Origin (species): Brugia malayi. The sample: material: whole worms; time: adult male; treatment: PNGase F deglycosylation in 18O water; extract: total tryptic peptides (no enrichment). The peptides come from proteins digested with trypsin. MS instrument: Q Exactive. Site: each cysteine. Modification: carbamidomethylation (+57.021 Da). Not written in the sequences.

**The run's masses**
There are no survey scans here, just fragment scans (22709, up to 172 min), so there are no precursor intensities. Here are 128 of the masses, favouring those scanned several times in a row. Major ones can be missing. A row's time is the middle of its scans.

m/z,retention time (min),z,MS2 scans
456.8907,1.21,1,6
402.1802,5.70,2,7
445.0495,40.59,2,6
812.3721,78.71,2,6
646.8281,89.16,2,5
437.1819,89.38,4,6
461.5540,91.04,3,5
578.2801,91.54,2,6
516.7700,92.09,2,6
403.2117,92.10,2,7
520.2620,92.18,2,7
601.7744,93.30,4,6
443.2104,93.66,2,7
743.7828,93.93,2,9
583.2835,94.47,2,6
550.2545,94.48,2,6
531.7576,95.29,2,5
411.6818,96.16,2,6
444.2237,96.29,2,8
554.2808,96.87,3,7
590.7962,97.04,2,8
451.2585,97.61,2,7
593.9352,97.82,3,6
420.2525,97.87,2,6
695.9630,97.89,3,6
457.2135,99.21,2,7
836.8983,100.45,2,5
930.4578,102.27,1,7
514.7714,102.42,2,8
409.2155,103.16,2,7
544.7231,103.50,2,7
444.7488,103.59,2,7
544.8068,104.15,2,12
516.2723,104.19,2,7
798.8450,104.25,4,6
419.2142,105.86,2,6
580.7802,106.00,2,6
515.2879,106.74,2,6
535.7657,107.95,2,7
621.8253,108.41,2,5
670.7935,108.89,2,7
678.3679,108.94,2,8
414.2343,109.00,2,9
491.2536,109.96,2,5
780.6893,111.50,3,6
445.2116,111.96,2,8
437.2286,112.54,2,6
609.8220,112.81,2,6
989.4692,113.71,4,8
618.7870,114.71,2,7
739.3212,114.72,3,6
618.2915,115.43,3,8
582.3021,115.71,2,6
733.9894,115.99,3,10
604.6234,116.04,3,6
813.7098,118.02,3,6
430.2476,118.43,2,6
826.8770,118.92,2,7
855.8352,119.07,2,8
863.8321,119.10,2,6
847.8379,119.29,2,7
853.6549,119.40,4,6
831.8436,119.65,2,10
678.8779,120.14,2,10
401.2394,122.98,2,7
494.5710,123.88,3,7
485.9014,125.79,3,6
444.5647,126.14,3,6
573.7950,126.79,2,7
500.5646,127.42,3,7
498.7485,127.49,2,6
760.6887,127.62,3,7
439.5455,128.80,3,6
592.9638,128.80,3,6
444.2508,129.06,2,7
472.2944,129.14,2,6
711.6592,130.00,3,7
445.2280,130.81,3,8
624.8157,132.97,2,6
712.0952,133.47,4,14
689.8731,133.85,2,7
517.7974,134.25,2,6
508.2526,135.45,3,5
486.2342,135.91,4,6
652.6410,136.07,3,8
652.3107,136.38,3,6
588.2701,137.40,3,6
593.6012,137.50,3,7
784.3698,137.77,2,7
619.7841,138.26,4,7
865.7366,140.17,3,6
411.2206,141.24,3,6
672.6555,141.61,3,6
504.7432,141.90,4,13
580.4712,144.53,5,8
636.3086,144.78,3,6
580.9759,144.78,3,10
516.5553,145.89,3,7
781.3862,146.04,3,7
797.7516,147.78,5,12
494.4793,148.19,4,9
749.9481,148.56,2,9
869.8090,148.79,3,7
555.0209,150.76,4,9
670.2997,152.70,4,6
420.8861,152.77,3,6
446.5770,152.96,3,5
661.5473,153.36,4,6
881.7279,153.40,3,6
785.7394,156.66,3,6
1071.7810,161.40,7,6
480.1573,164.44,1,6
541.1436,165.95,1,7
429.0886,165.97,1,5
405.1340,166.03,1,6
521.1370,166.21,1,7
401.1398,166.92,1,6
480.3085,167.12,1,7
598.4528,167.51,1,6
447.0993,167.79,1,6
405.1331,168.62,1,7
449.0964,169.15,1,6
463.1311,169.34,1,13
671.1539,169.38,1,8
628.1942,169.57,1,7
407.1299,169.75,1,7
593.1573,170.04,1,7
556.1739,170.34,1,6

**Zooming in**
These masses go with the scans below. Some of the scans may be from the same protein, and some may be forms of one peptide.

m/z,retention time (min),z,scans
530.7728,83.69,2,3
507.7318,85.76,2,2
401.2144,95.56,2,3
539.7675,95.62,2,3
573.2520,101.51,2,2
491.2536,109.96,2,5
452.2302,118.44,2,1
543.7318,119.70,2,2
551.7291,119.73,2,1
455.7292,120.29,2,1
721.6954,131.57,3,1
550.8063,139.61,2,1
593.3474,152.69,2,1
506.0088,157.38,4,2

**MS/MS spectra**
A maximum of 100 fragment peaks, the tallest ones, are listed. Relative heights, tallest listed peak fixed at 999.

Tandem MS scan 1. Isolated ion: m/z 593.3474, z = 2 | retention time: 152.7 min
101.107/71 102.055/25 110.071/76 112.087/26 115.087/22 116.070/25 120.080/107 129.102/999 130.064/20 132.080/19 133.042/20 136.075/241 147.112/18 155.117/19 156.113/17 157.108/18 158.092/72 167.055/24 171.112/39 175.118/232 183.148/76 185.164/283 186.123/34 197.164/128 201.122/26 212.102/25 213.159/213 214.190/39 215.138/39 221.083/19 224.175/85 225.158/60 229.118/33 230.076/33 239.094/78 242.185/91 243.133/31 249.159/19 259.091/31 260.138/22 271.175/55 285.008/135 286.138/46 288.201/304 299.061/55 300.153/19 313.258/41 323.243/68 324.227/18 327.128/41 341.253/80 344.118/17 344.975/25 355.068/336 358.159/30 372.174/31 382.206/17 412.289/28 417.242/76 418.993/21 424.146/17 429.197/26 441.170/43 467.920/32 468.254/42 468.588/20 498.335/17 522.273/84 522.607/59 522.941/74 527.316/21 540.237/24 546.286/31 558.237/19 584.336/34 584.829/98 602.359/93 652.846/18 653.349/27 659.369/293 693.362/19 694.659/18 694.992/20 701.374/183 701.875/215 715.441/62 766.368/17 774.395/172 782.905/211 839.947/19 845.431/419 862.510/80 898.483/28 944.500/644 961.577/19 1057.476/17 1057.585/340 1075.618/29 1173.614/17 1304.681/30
Possible peptides:
* KLVADLEELR (high)
Annotated peaks: 175.118 y1 +R | 288.201 y2 +L | 417.242 y3 +E | 546.286 y4 +E | 659.369 y5 +L | 774.395 y6 +D | 845.431 y7 +A | 944.500 y8 +V | 1057.585 y9 +L | 242.185 b2 +KL | 341.253 b3 +V | 412.289 b4 +A | 527.316 b5 +D | 898.483 b8 +LEE | 157.108 y1-H2O | 158.092 y1-NH3 | 271.175 y2-NH3 | 224.175 b2-H2O | 225.158 b2-NH3 | 323.243 b3-H2O | 324.227 b3-NH3 | 101.107 a1 | 214.190 a2 | 313.258 a3 | 584.336 prec-H2O++ | 584.829 prec-NH3++ | 286.138 internal VAD | 300.153 internal ADL | 358.159 internal DLE | 372.174 internal LEE | 429.197 internal ADLE | 102.055 imm E | 112.087 imm R-NH3

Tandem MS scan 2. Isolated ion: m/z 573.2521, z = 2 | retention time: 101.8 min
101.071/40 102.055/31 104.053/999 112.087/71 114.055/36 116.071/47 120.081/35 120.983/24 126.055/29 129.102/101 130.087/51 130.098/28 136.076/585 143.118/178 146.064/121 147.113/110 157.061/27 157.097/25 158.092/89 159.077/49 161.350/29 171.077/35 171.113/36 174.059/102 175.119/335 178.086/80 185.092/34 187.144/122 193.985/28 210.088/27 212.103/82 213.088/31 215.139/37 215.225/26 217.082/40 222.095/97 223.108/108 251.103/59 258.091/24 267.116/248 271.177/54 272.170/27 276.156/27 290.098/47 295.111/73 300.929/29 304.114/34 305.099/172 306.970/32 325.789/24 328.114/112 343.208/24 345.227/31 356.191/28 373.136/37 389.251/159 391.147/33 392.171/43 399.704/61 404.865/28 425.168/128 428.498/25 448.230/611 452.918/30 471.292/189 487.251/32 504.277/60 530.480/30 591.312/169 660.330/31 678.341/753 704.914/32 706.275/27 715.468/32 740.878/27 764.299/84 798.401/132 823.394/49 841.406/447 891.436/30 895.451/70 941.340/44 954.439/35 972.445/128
Possible peptides:
* [Acetyl]-MMYSSDTIR (high)
Annotated peaks: 175.119 y1 +R | 389.251 y3 +TI | 504.277 y4 +D | 591.312 y5 +S | 678.341 y6 +S | 841.406 y7 +Y | 972.445 y8 +M | 174.059 b1 +[Acetyl]-M | 305.099 b2 +M | 158.092 y1-NH3 | 271.177 y2-NH3 | 487.251 y4-NH3 | 660.330 y6-H2O | 823.394 y7-H2O | 954.439 y8-H2O | 146.064 a1 | 187.144 internal TI-CO | 215.139 internal TI | 217.082 internal DT | 223.108 internal YS-CO | 251.103 internal YS | 267.116 internal MY-CO | 290.098 internal SSD | 295.111 internal MY | 304.114 internal SDT | 391.147 internal SSDT | 104.053 imm M | 112.087 imm R-NH3 | 136.076 imm Y

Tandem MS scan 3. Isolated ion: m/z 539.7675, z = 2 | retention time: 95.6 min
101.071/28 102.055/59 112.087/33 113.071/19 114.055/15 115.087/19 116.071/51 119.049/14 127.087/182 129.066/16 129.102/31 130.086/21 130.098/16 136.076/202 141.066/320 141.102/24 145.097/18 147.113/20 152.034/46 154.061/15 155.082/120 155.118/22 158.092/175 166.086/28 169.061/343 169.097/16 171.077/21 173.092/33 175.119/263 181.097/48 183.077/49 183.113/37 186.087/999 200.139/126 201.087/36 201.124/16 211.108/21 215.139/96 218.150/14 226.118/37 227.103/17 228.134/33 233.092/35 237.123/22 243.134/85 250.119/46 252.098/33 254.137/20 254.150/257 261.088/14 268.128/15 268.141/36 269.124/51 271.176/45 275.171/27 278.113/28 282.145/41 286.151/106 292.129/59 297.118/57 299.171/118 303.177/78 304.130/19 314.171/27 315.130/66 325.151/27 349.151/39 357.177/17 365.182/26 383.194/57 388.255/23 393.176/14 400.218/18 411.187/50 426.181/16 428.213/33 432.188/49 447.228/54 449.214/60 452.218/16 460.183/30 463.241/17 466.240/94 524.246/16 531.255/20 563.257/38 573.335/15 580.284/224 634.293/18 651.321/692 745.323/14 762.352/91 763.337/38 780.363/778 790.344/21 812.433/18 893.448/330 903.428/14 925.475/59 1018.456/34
Possible peptides:
* ANIEANYQR (high)
Annotated peaks: 175.119 y1 +R | 303.177 y2 +Q | 466.240 y3 +Y | 580.284 y4 +N | 651.321 y5 +A | 780.363 y6 +E | 893.448 y7 +I | 447.228 y7++ | 186.087 b2 +AN | 299.171 b3 +I | 428.213 b4 +E | 286.151 y2-NH3 | 449.214 y3-NH3 | 563.257 y4-NH3 | 634.293 y5-NH3 | 762.352 y6-H2O | 763.337 y6-NH3 | 169.061 b2-NH3 | 282.145 b3-NH3 | 411.187 b4-NH3 | 158.092 a2 | 271.176 a3 | 400.218 a4 | 531.255 prec-NH3++ | 173.092 internal EA-CO | 183.077 internal EA-H2O | 200.139 internal NI-CO | 201.087 internal EA | 215.139 internal IE-CO | 228.134 internal NI | 243.134 internal IE | 250.119 internal NY-CO | 278.113 internal NY | 292.129 internal YQ | 297.118 internal EAN-H2O | 314.171 internal IEA | 315.130 internal EAN | 349.151 internal ANY | 357.177 internal NIE | 101.071 imm Q | 102.055 imm E | 112.087 imm R-NH3 | 136.076 imm Y

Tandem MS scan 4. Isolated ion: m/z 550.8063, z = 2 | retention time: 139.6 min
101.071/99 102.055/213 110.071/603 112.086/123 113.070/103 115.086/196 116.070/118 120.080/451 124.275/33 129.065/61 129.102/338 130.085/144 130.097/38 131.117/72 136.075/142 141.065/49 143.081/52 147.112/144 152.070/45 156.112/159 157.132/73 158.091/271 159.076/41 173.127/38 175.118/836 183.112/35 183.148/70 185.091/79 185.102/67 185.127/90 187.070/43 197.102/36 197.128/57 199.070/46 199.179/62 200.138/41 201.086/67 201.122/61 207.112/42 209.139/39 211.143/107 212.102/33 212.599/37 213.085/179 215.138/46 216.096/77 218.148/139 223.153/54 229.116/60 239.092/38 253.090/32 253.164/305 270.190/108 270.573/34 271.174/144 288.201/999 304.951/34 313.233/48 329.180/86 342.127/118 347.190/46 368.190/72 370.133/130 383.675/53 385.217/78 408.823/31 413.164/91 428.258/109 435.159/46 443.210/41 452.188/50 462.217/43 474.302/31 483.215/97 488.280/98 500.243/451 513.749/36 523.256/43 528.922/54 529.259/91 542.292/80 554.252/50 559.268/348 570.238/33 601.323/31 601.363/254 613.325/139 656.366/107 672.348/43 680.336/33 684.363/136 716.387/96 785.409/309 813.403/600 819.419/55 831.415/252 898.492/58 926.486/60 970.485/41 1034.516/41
Possible peptides:
* LRDDLAEIR (high)
Annotated peaks: 175.118 y1 +R | 288.201 y2 +I | 488.280 y4 +AE | 601.363 y5 +L | 716.387 y6 +D | 831.415 y7 +D | 270.190 b2 +LR | 385.217 b3 +D | 500.243 b4 +D | 613.325 b5 +L | 684.363 b6 +A | 813.403 b7 +E | 926.486 b8 +I | 158.091 y1-NH3 | 271.174 y2-NH3 | 970.485 y8-NH3 | 253.164 b2-NH3 | 368.190 b3-NH3 | 483.215 b4-NH3 | 656.366 a6 | 785.409 a7 | 898.492 a8 | 542.292 prec-NH3++ | 157.132 internal LA-CO | 185.127 internal LA | 201.086 internal AE | 201.122 internal DL-CO | 229.116 internal DL | 102.055 imm E | 112.086 imm R-NH3

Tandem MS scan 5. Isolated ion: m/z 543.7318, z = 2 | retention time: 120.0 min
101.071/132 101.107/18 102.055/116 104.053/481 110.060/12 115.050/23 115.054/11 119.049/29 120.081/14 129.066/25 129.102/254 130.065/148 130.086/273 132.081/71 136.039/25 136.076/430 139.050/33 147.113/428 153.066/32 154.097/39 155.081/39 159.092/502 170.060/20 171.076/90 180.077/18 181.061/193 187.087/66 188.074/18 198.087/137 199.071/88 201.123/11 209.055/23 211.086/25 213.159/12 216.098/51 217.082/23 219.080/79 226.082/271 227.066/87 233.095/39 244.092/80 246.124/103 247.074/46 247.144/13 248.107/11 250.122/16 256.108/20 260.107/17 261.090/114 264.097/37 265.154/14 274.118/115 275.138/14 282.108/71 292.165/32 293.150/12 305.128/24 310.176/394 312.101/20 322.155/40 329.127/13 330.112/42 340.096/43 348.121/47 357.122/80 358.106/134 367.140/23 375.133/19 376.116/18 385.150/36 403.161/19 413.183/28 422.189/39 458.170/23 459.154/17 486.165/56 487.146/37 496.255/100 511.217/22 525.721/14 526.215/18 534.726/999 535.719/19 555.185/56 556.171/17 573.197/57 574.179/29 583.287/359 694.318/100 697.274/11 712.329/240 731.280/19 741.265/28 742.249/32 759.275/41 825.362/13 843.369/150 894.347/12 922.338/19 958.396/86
Possible peptides:
* QDMESWYK (high)
Annotated peaks: 147.113 y1 +K | 310.176 y2 +Y | 496.255 y3 +W | 583.287 y4 +S | 712.329 y5 +E | 843.369 y6 +M | 422.189 y6++ | 958.396 y7 +D | 244.092 b2 +QD | 375.133 b3 +M | 129.102 y1-H2O | 130.086 y1-NH3 | 292.165 y2-H2O | 293.150 y2-NH3 | 694.318 y5-H2O | 825.362 y6-H2O | 413.183 y6-H2O++ | 226.082 b2-H2O | 227.066 b2-NH3 | 357.122 b3-H2O | 358.106 b3-NH3 | 486.165 b4-H2O | 487.146 b4-NH3 | 573.197 b5-H2O | 574.179 b5-NH3 | 759.275 b6-H2O | 922.338 b7-H2O | 101.071 a1 | 216.098 a2 | 534.726 prec-H2O++ | 199.071 internal ES-H2O | 217.082 internal ES | 219.080 internal DM-CO | 233.095 internal ME-CO | 246.124 internal SW-CO | 247.074 internal DM | 256.108 internal SW-H2O | 261.090 internal ME | 274.118 internal SW | 330.112 internal MES-H2O | 348.121 internal MES | 376.116 internal DME | 385.150 internal ESW-H2O | 403.161 internal ESW | 101.107 imm K | 102.055 imm E | 104.053 imm M | 136.076 imm Y | 159.092 imm W

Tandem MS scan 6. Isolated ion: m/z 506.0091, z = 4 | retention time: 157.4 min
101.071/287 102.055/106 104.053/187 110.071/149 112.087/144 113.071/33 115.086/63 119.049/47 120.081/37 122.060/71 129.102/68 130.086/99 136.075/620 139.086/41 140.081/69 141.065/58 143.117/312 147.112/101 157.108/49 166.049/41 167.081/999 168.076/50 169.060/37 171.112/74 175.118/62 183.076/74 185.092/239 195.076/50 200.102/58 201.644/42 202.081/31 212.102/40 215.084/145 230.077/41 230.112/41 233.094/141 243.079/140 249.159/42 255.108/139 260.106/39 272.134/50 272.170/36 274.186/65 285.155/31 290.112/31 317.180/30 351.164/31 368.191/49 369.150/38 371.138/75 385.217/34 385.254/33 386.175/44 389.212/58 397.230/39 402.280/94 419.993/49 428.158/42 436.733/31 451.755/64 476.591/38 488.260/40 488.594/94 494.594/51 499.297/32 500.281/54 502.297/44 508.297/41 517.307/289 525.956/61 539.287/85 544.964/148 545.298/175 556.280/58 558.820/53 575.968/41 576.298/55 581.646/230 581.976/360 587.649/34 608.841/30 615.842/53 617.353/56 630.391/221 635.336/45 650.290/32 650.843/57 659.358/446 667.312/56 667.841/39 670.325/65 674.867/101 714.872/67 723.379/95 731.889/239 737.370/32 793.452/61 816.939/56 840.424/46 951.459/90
Possible peptides:
* EMQGLNDRLGNYIDRVK (high)
Annotated peaks: 147.112 y1 +K | 402.280 y3 +RV | 201.644 y3++ | 517.307 y4 +D | 630.391 y5 +I | 793.452 y6 +Y | 397.230 y6++ | 617.353 y10++ | 674.867 y11++ +D | 731.889 y12++ +N | 488.260 y12+++ | 525.956 y13+++ +L | 816.939 y14++ +G | 544.964 y14+++ | 587.649 y15+++ +Q | 129.102 y1-H2O | 130.086 y1-NH3 | 385.254 y3-NH3 | 499.297 y4-H2O | 500.281 y4-NH3 | 608.841 y10-NH3++ | 723.379 y12-NH3++ | 243.079 b2-H2O | 371.138 b3-H2O | 428.158 b4-H2O | 102.055 a1 | 233.094 a2 | 285.155 internal GLN | 385.217 internal DRL | 386.175 internal NDR | 101.071 imm Q | 104.053 imm M | 112.087 imm R-NH3 | 136.075 imm Y | 545.298 y14+++ isotope

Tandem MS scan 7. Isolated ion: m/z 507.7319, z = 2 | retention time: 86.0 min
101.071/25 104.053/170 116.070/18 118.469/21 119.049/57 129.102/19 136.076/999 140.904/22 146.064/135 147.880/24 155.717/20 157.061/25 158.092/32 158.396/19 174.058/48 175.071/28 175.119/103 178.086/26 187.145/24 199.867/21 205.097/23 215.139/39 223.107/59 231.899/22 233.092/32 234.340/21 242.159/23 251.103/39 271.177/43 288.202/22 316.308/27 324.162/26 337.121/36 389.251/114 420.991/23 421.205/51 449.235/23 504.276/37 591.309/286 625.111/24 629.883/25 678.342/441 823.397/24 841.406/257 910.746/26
Relative to scan 2, this peptide measures about 131.04 Da lighter. Shared peaks include scan 2's b1, y1, y3, y4, y5, y6 and y7.
Possible peptides:
* [Acetyl]-MYSSDTIR (high)
Annotated peaks: 175.119 y1 +R | 288.202 y2 +I | 389.251 y3 +T | 504.276 y4 +D | 591.309 y5 +S | 678.342 y6 +S | 841.406 y7 +Y | 421.205 y7++ | 174.058 b1 +[Acetyl]-M | 337.121 b2 +Y | 158.092 y1-NH3 | 271.177 y2-NH3 | 823.397 y7-H2O | 146.064 a1 | 157.061 internal SS-H2O | 175.071 internal SS | 187.145 internal TI-CO | 215.139 internal TI | 223.107 internal YS-CO | 233.092 internal YS-H2O | 251.103 internal YS | 104.053 imm M | 136.076 imm Y

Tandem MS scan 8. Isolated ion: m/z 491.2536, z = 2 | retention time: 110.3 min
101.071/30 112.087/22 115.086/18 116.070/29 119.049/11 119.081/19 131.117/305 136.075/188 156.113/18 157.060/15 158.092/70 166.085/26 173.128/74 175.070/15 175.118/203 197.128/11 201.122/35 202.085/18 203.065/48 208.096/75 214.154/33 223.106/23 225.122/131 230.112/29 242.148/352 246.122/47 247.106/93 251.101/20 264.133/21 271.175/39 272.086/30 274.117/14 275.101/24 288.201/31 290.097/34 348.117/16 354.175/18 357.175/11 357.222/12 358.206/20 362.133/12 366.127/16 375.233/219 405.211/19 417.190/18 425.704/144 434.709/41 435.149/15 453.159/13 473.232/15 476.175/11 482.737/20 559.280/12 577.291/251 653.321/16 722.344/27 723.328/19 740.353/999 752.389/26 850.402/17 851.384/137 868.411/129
Possible peptides:
* IQYSDSLR (high)
Annotated peaks: 175.118 y1 +R | 288.201 y2 +L | 375.233 y3 +S | 577.291 y5 +SD | 740.353 y6 +Y | 868.411 y7 +Q | 434.709 y7++ | 242.148 b2 +IQ | 405.211 b3 +Y | 158.092 y1-NH3 | 271.175 y2-NH3 | 357.222 y3-H2O | 358.206 y3-NH3 | 473.232 y4-NH3 | 559.280 y5-H2O | 722.344 y6-H2O | 723.328 y6-NH3 | 850.402 y7-H2O | 851.384 y7-NH3 | 425.704 y7-H2O++ | 225.122 b2-NH3 | 214.154 a2 | 482.737 prec-NH3++ | 173.128 internal SL-CO | 175.070 internal SD-CO | 201.122 internal SL | 203.065 internal SD | 223.106 internal YS-CO | 251.101 internal YS | 272.086 internal SDS-H2O | 290.097 internal SDS | 348.117 internal YSD-H2O | 366.127 internal YSD | 453.159 internal YSDS | 101.071 imm Q | 112.087 imm R-NH3 | 136.075 imm Y

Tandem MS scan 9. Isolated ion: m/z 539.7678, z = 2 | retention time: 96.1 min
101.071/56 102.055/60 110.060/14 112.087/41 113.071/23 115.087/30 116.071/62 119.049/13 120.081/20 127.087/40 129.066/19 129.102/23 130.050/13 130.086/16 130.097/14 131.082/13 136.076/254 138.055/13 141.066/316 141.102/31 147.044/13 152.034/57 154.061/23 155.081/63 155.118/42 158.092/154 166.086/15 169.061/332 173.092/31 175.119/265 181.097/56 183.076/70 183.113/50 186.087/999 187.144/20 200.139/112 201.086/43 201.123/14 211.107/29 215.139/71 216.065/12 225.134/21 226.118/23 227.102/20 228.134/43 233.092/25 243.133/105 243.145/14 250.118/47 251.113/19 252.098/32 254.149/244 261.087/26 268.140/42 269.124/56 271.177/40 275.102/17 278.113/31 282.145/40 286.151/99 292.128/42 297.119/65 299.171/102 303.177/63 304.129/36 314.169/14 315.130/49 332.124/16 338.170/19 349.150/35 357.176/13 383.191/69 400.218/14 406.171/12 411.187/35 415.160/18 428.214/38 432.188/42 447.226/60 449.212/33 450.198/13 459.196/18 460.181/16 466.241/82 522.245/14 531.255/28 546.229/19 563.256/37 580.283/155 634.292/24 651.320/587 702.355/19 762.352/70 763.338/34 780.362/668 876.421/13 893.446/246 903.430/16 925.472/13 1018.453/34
Same precursor as scan 3. Shared peaks include scan 3's y1, y2, y3, y4, y5, y6, y7 and y7++.
Possible peptides:
* ANIEANYQR (high)
Annotated peaks: 175.119 y1 +R | 303.177 y2 +Q | 466.241 y3 +Y | 580.283 y4 +N | 651.320 y5 +A | 780.362 y6 +E | 893.446 y7 +I | 447.226 y7++ | 186.087 b2 +AN | 299.171 b3 +I | 428.214 b4 +E | 286.151 y2-NH3 | 449.212 y3-NH3 | 563.256 y4-NH3 | 634.292 y5-NH3 | 762.352 y6-H2O | 763.338 y6-NH3 | 876.421 y7-NH3 | 169.061 b2-NH3 | 282.145 b3-NH3 | 411.187 b4-NH3 | 158.092 a2 | 271.177 a3 | 400.218 a4 | 531.255 prec-NH3++ | 173.092 internal EA-CO | 183.076 internal EA-H2O | 200.139 internal NI-CO | 201.086 internal EA | 215.139 internal IE-CO | 228.134 internal NI | 243.133 internal IE | 250.118 internal NY-CO | 278.113 internal NY | 292.128 internal YQ | 297.119 internal EAN-H2O | 314.169 internal IEA | 315.130 internal EAN | 349.150 internal ANY | 357.176 internal NIE | 406.171 internal NYQ | 101.071 imm Q | 102.055 imm E | 112.087 imm R-NH3 | 136.076 imm Y

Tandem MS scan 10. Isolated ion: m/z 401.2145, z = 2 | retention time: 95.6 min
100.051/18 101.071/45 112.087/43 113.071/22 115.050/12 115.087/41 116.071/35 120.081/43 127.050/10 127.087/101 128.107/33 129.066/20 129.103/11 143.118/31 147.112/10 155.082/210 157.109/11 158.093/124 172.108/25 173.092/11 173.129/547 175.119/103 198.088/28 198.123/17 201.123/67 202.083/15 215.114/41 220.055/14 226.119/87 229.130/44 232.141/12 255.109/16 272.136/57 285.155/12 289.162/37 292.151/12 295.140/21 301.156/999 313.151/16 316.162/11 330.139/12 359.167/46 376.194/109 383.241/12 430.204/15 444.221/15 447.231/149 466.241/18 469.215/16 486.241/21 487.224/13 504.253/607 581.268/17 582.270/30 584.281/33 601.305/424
Possible peptides:
* SLPGASGGR (high)
Annotated peaks: 175.119 y1 +R | 232.141 y2 +G | 289.162 y3 +G | 376.194 y4 +S | 447.231 y5 +A | 504.253 y6 +G | 601.305 y7 +P | 301.156 y7++ | 201.123 b2 +SL | 157.109 y1-H2O | 158.093 y1-NH3 | 215.114 y2-NH3 | 272.136 y3-NH3 | 359.167 y4-NH3 | 430.204 y5-NH3 | 486.241 y6-H2O | 487.224 y6-NH3 | 584.281 y7-NH3 | 292.151 y7-H2O++ | 173.129 a2 | 101.071 internal GA-CO | 115.050 internal GG | 127.087 internal PG-CO | 129.066 internal GA | 155.082 internal PG | 202.083 internal SGG | 226.119 internal PGA | 313.151 internal PGAS | 112.087 imm R-NH3

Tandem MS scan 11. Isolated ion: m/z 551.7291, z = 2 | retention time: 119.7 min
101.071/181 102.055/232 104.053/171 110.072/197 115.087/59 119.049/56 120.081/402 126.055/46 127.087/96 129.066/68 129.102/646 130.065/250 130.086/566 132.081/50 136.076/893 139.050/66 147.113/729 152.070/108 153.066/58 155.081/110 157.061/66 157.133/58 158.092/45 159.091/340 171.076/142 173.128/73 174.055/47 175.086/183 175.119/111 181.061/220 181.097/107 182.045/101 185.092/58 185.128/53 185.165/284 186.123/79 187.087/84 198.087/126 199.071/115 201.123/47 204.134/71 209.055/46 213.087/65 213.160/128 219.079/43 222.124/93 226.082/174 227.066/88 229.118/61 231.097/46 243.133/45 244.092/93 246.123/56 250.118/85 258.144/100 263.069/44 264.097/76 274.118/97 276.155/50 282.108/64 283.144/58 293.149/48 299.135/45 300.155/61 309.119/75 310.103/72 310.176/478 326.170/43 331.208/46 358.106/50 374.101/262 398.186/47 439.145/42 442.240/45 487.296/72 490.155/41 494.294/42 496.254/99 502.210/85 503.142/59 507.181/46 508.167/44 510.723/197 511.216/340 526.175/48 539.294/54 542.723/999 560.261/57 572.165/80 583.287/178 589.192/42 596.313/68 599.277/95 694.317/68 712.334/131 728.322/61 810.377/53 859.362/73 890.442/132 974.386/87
Relative to scan 5, this peptide measures about 15.99 Da heavier. Recurring here: that scan's b2, y1, y2, y3, y4 and y5. Shifted by that mass: scan 5's y6 to 859.362, y7 to 974.386.
Possible peptides:
* QDM[Oxidation]ESWYK (high)
Annotated peaks: 147.113 y1 +K | 310.176 y2 +Y | 496.254 y3 +W | 583.287 y4 +S | 712.334 y5 +E | 859.362 y6 +M[Oxidation] | 974.386 y7 +D | 244.092 b2 +QD | 129.102 y1-H2O | 130.086 y1-NH3 | 293.149 y2-NH3 | 283.144 y4-H2O++ | 694.317 y5-H2O | 226.082 b2-H2O | 227.066 b2-NH3 | 374.101 b3-NH3 | 503.142 b4-NH3 | 589.192 b5-H2O | 101.071 a1 | 542.723 prec-H2O++ | 246.123 internal SW-CO | 263.069 internal DM[Oxidation] | 274.118 internal SW | 102.055 imm E | 104.053 imm M | 136.076 imm Y | 159.091 imm W

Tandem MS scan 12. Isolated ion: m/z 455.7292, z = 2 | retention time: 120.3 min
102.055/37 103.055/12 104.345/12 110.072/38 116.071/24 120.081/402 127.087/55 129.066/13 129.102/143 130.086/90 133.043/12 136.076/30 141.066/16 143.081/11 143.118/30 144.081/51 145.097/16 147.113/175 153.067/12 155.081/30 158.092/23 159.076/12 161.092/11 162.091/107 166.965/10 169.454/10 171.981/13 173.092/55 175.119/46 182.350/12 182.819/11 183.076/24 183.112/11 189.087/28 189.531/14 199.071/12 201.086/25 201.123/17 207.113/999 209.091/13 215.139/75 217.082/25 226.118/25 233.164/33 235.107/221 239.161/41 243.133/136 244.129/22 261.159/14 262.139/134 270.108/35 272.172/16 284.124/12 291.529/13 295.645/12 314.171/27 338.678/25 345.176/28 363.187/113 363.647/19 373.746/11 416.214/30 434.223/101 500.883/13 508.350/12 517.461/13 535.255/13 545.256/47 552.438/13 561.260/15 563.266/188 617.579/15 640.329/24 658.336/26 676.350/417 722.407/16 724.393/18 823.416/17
Possible peptides:
* SFLEATDK (high)
Annotated peaks: 147.113 y1 +K | 262.139 y2 +D | 363.187 y3 +T | 434.223 y4 +A | 563.266 y5 +E | 676.350 y6 +L | 338.678 y6++ | 823.416 y7 +F | 235.107 b2 +SF | 129.102 y1-H2O | 130.086 y1-NH3 | 244.129 y2-H2O | 345.176 y3-H2O | 416.214 y4-H2O | 545.256 y5-H2O | 658.336 y6-H2O | 207.113 a2 | 145.097 internal AT-CO | 155.081 internal AT-H2O | 173.092 internal AT | 183.076 internal EA-H2O | 189.087 internal TD-CO | 199.071 internal TD-H2O | 201.086 internal EA | 215.139 internal LE-CO | 217.082 internal TD | 233.164 internal FL-CO | 243.133 internal LE | 261.159 internal FL | 314.171 internal LEA | 102.055 imm E | 120.081 imm F

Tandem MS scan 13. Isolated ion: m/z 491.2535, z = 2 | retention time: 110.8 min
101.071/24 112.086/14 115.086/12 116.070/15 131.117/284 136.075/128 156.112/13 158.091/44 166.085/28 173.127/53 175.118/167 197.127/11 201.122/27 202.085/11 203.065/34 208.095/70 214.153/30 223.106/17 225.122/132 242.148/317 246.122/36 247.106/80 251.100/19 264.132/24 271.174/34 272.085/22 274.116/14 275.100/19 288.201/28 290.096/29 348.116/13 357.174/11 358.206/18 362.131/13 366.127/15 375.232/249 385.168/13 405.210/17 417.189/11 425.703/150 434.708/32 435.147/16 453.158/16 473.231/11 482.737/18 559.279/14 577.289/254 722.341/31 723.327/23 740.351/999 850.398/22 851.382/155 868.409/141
Same precursor as scan 8. Shared peaks include that scan's b3, y1, y2, y3, y5, y6, y7 and y7++.
Possible peptides:
* IQYSDSLR (high)
Annotated peaks: 175.118 y1 +R | 288.201 y2 +L | 375.232 y3 +S | 577.289 y5 +SD | 740.351 y6 +Y | 868.409 y7 +Q | 434.708 y7++ | 242.148 b2 +IQ | 405.210 b3 +Y | 158.091 y1-NH3 | 271.174 y2-NH3 | 358.206 y3-NH3 | 473.231 y4-NH3 | 559.279 y5-H2O | 722.341 y6-H2O | 723.327 y6-NH3 | 850.398 y7-H2O | 851.382 y7-NH3 | 425.703 y7-H2O++ | 225.122 b2-NH3 | 214.153 a2 | 482.737 prec-NH3++ | 173.127 internal SL-CO | 201.122 internal SL | 203.065 internal SD | 223.106 internal YS-CO | 251.100 internal YS | 272.085 internal SDS-H2O | 290.096 internal SDS | 348.116 internal YSD-H2O | 366.127 internal YSD | 453.158 internal YSDS | 101.071 imm Q | 112.086 imm R-NH3 | 136.075 imm Y

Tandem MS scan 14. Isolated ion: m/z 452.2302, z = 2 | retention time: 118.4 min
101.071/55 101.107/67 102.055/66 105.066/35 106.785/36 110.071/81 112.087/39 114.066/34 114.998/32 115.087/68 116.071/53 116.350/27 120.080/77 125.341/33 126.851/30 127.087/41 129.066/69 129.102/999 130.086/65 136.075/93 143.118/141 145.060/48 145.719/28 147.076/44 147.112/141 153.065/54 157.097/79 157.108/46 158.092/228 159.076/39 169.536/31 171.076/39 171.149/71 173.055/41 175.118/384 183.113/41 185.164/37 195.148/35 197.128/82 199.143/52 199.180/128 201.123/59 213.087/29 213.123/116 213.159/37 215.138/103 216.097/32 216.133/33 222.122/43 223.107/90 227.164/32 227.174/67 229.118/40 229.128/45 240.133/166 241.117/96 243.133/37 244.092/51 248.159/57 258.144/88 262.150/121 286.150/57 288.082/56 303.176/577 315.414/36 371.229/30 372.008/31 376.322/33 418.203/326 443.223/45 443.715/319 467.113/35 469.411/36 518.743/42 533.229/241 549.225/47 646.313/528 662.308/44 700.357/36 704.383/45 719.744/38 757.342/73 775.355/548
Possible peptides:
* KEIDDGAR (high)
Annotated peaks: 175.118 y1 +R | 303.176 y3 +GA | 418.203 y4 +D | 533.229 y5 +D | 646.313 y6 +I | 775.355 y7 +E | 258.144 b2 +KE | 371.229 b3 +I | 157.108 y1-H2O | 158.092 y1-NH3 | 229.128 y2-NH3 | 286.150 y3-NH3 | 757.342 y7-H2O | 240.133 b2-H2O | 241.117 b2-NH3 | 101.107 a1 | 443.223 prec-H2O++ | 443.715 prec-NH3++ | 101.071 internal GA-CO | 129.066 internal GA | 145.060 internal DG-CO | 173.055 internal DG | 201.123 internal ID-CO | 215.138 internal EI-CO | 229.118 internal ID | 243.133 internal EI | 244.092 internal DGA | 288.082 internal DDG | 102.055 imm E | 112.087 imm R-NH3

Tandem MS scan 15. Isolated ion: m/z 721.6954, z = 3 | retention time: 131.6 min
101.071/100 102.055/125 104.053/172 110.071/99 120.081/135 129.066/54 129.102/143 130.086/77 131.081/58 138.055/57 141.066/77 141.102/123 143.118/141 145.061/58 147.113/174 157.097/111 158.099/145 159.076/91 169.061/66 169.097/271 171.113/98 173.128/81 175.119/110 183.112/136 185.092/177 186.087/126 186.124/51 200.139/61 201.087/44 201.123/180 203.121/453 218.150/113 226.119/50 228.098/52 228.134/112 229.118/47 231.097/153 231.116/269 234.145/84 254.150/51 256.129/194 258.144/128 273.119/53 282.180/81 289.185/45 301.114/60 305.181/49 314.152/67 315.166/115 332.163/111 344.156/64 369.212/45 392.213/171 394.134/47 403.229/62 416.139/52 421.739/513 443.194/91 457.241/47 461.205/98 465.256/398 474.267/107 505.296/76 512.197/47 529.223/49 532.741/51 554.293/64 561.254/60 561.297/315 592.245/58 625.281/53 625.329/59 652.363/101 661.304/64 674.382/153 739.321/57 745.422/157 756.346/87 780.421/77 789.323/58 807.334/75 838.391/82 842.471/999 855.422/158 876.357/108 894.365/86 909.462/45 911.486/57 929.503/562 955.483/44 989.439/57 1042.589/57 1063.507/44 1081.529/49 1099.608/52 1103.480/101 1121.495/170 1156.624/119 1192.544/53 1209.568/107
Possible peptides:
* MVTEMGSASIGGISPALSANAAK (high)
Annotated peaks: 147.113 y1 +K | 218.150 y2 +A | 289.185 y3 +A | 403.229 y4 +N | 474.267 y5 +A | 561.297 y6 +S | 674.382 y7 +L | 745.422 y8 +A | 842.471 y9 +P | 421.739 y9++ | 929.503 y10 +S | 465.256 y10++ | 1042.589 y11 +I | 1099.608 y12 +G | 1156.624 y13 +G | 231.116 b2 +MV | 332.163 b3 +T | 461.205 b4 +E | 592.245 b5 +M | 807.334 b8 +GSA | 894.365 b9 +S | 1121.495 b12 +IGG | 129.102 y1-H2O | 130.086 y1-NH3 | 200.139 y2-H2O | 201.123 y2-NH3 | 457.241 y5-NH3 | 911.486 y10-H2O | 314.152 b3-H2O | 443.194 b4-H2O | 789.323 b8-H2O | 876.357 b9-H2O | 989.439 b10-H2O | 1103.480 b12-H2O | 203.121 a2 | 131.081 internal SA-CO | 141.066 internal SA-H2O | 141.102 internal PA-CO | 143.118 internal IG-CO | 145.061 internal GS | 157.097 internal SP-CO | 159.076 internal SA | 169.097 internal PA | 171.113 internal IG | 185.092 internal SP | 186.087 internal AN | 228.134 internal IGG | 231.097 internal TE | 256.129 internal SPA | 258.144 internal SIG | 273.119 internal SAN | 282.180 internal PAL | 315.166 internal SIGG | 344.156 internal SANA | 369.212 internal ISPA | 554.293 internal PALSAN | 102.055 imm E | 104.053 imm M

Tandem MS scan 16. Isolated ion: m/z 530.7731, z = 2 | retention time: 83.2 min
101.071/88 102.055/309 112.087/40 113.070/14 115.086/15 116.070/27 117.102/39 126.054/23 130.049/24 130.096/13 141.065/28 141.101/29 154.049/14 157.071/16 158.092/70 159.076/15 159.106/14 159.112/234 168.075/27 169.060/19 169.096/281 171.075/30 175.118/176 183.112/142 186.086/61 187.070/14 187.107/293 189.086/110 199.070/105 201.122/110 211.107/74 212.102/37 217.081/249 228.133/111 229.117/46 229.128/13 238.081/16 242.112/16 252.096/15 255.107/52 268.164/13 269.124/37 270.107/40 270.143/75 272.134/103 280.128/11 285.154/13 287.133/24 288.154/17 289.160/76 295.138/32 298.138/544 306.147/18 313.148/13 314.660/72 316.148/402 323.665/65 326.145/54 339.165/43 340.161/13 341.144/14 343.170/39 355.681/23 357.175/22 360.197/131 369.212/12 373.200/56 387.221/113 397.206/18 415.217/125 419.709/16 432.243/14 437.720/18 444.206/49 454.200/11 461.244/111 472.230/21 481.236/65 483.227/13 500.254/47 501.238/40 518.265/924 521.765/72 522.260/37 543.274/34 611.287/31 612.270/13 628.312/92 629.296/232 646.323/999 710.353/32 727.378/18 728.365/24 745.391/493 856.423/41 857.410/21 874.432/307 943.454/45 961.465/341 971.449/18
Possible peptides:
* VSEVQGTANR (high)
Annotated peaks: 175.118 y1 +R | 289.160 y2 +N | 360.197 y3 +A | 461.244 y4 +T | 518.265 y5 +G | 646.323 y6 +Q | 323.665 y6++ | 745.391 y7 +V | 373.200 y7++ | 874.432 y8 +E | 437.720 y8++ | 961.465 y9 +S | 481.236 y9++ | 187.107 b2 +VS | 316.148 b3 +E | 415.217 b4 +V | 543.274 b5 +Q | 158.092 y1-NH3 | 272.134 y2-NH3 | 343.170 y3-NH3 | 500.254 y5-H2O | 501.238 y5-NH3 | 628.312 y6-H2O | 629.296 y6-NH3 | 314.660 y6-H2O++ | 727.378 y7-H2O | 728.365 y7-NH3 | 856.423 y8-H2O | 857.410 y8-NH3 | 943.454 y9-H2O | 472.230 y9-H2O++ | 169.096 b2-H2O | 298.138 b3-H2O | 397.206 b4-H2O | 159.112 a2 | 288.154 a3 | 387.221 a4 | 521.765 prec-H2O++ | 522.260 prec-NH3++ | 141.065 internal GT-H2O | 159.076 internal GT | 186.086 internal QG | 189.086 internal SE-CO | 199.070 internal SE-H2O | 201.122 internal EV-CO | 211.107 internal EV-H2O | 217.081 internal SE | 228.133 internal VQ | 229.117 internal EV | 269.124 internal QGT-H2O | 285.154 internal VQG | 287.133 internal QGT | 339.165 internal EVQ-H2O | 357.175 internal EVQ | 444.206 internal SEVQ | 101.071 imm Q | 102.055 imm E | 112.087 imm R-NH3

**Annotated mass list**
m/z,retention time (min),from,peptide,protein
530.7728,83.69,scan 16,VSEVQGTANR,Bma-ifb-1
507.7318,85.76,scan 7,[Acetyl]-MYSSDTIR,Bma-ifb-1
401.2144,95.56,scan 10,SLPGASGGR,Bma-ifb-1
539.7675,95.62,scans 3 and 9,ANIEANYQR,Bma-ifb-1
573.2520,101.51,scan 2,[Acetyl]-MMYSSDTIR,Bma-ifb-1
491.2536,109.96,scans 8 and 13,IQYSDSLR,Bma-ifb-1
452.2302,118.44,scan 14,KEIDDGAR,Bma-ifb-1
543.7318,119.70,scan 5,QDMESWYK,Bma-ifb-1
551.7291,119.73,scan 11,QDM[Oxidation]ESWYK,Bma-ifb-1
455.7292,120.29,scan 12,SFLEATDK,Bma-ifb-1
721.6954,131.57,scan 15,MVTEMGSASIGGISPALSANAAK,Bma-ifb-1
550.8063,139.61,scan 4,LRDDLAEIR,Bma-ifb-1
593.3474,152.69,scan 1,KLVADLEELR,Bma-ifb-1
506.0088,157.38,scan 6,EMQGLNDRLGNYIDRVK,Bma-ifb-1

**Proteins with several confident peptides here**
- Scans 1, 2, 3, 4, 5, 6, 7, 8, 9, 10, 11, 12, 13, 14, 15 and 16: 13 peptides of BMA-IFB-1, isoform c (Bma-ifb-1, A0A1P6BX56). These scans cover residues 1-18, 22-52, 56-72, 80-89, 101-108, 112-119, 131-139, 279-286 and 289-307 of its 561 residues.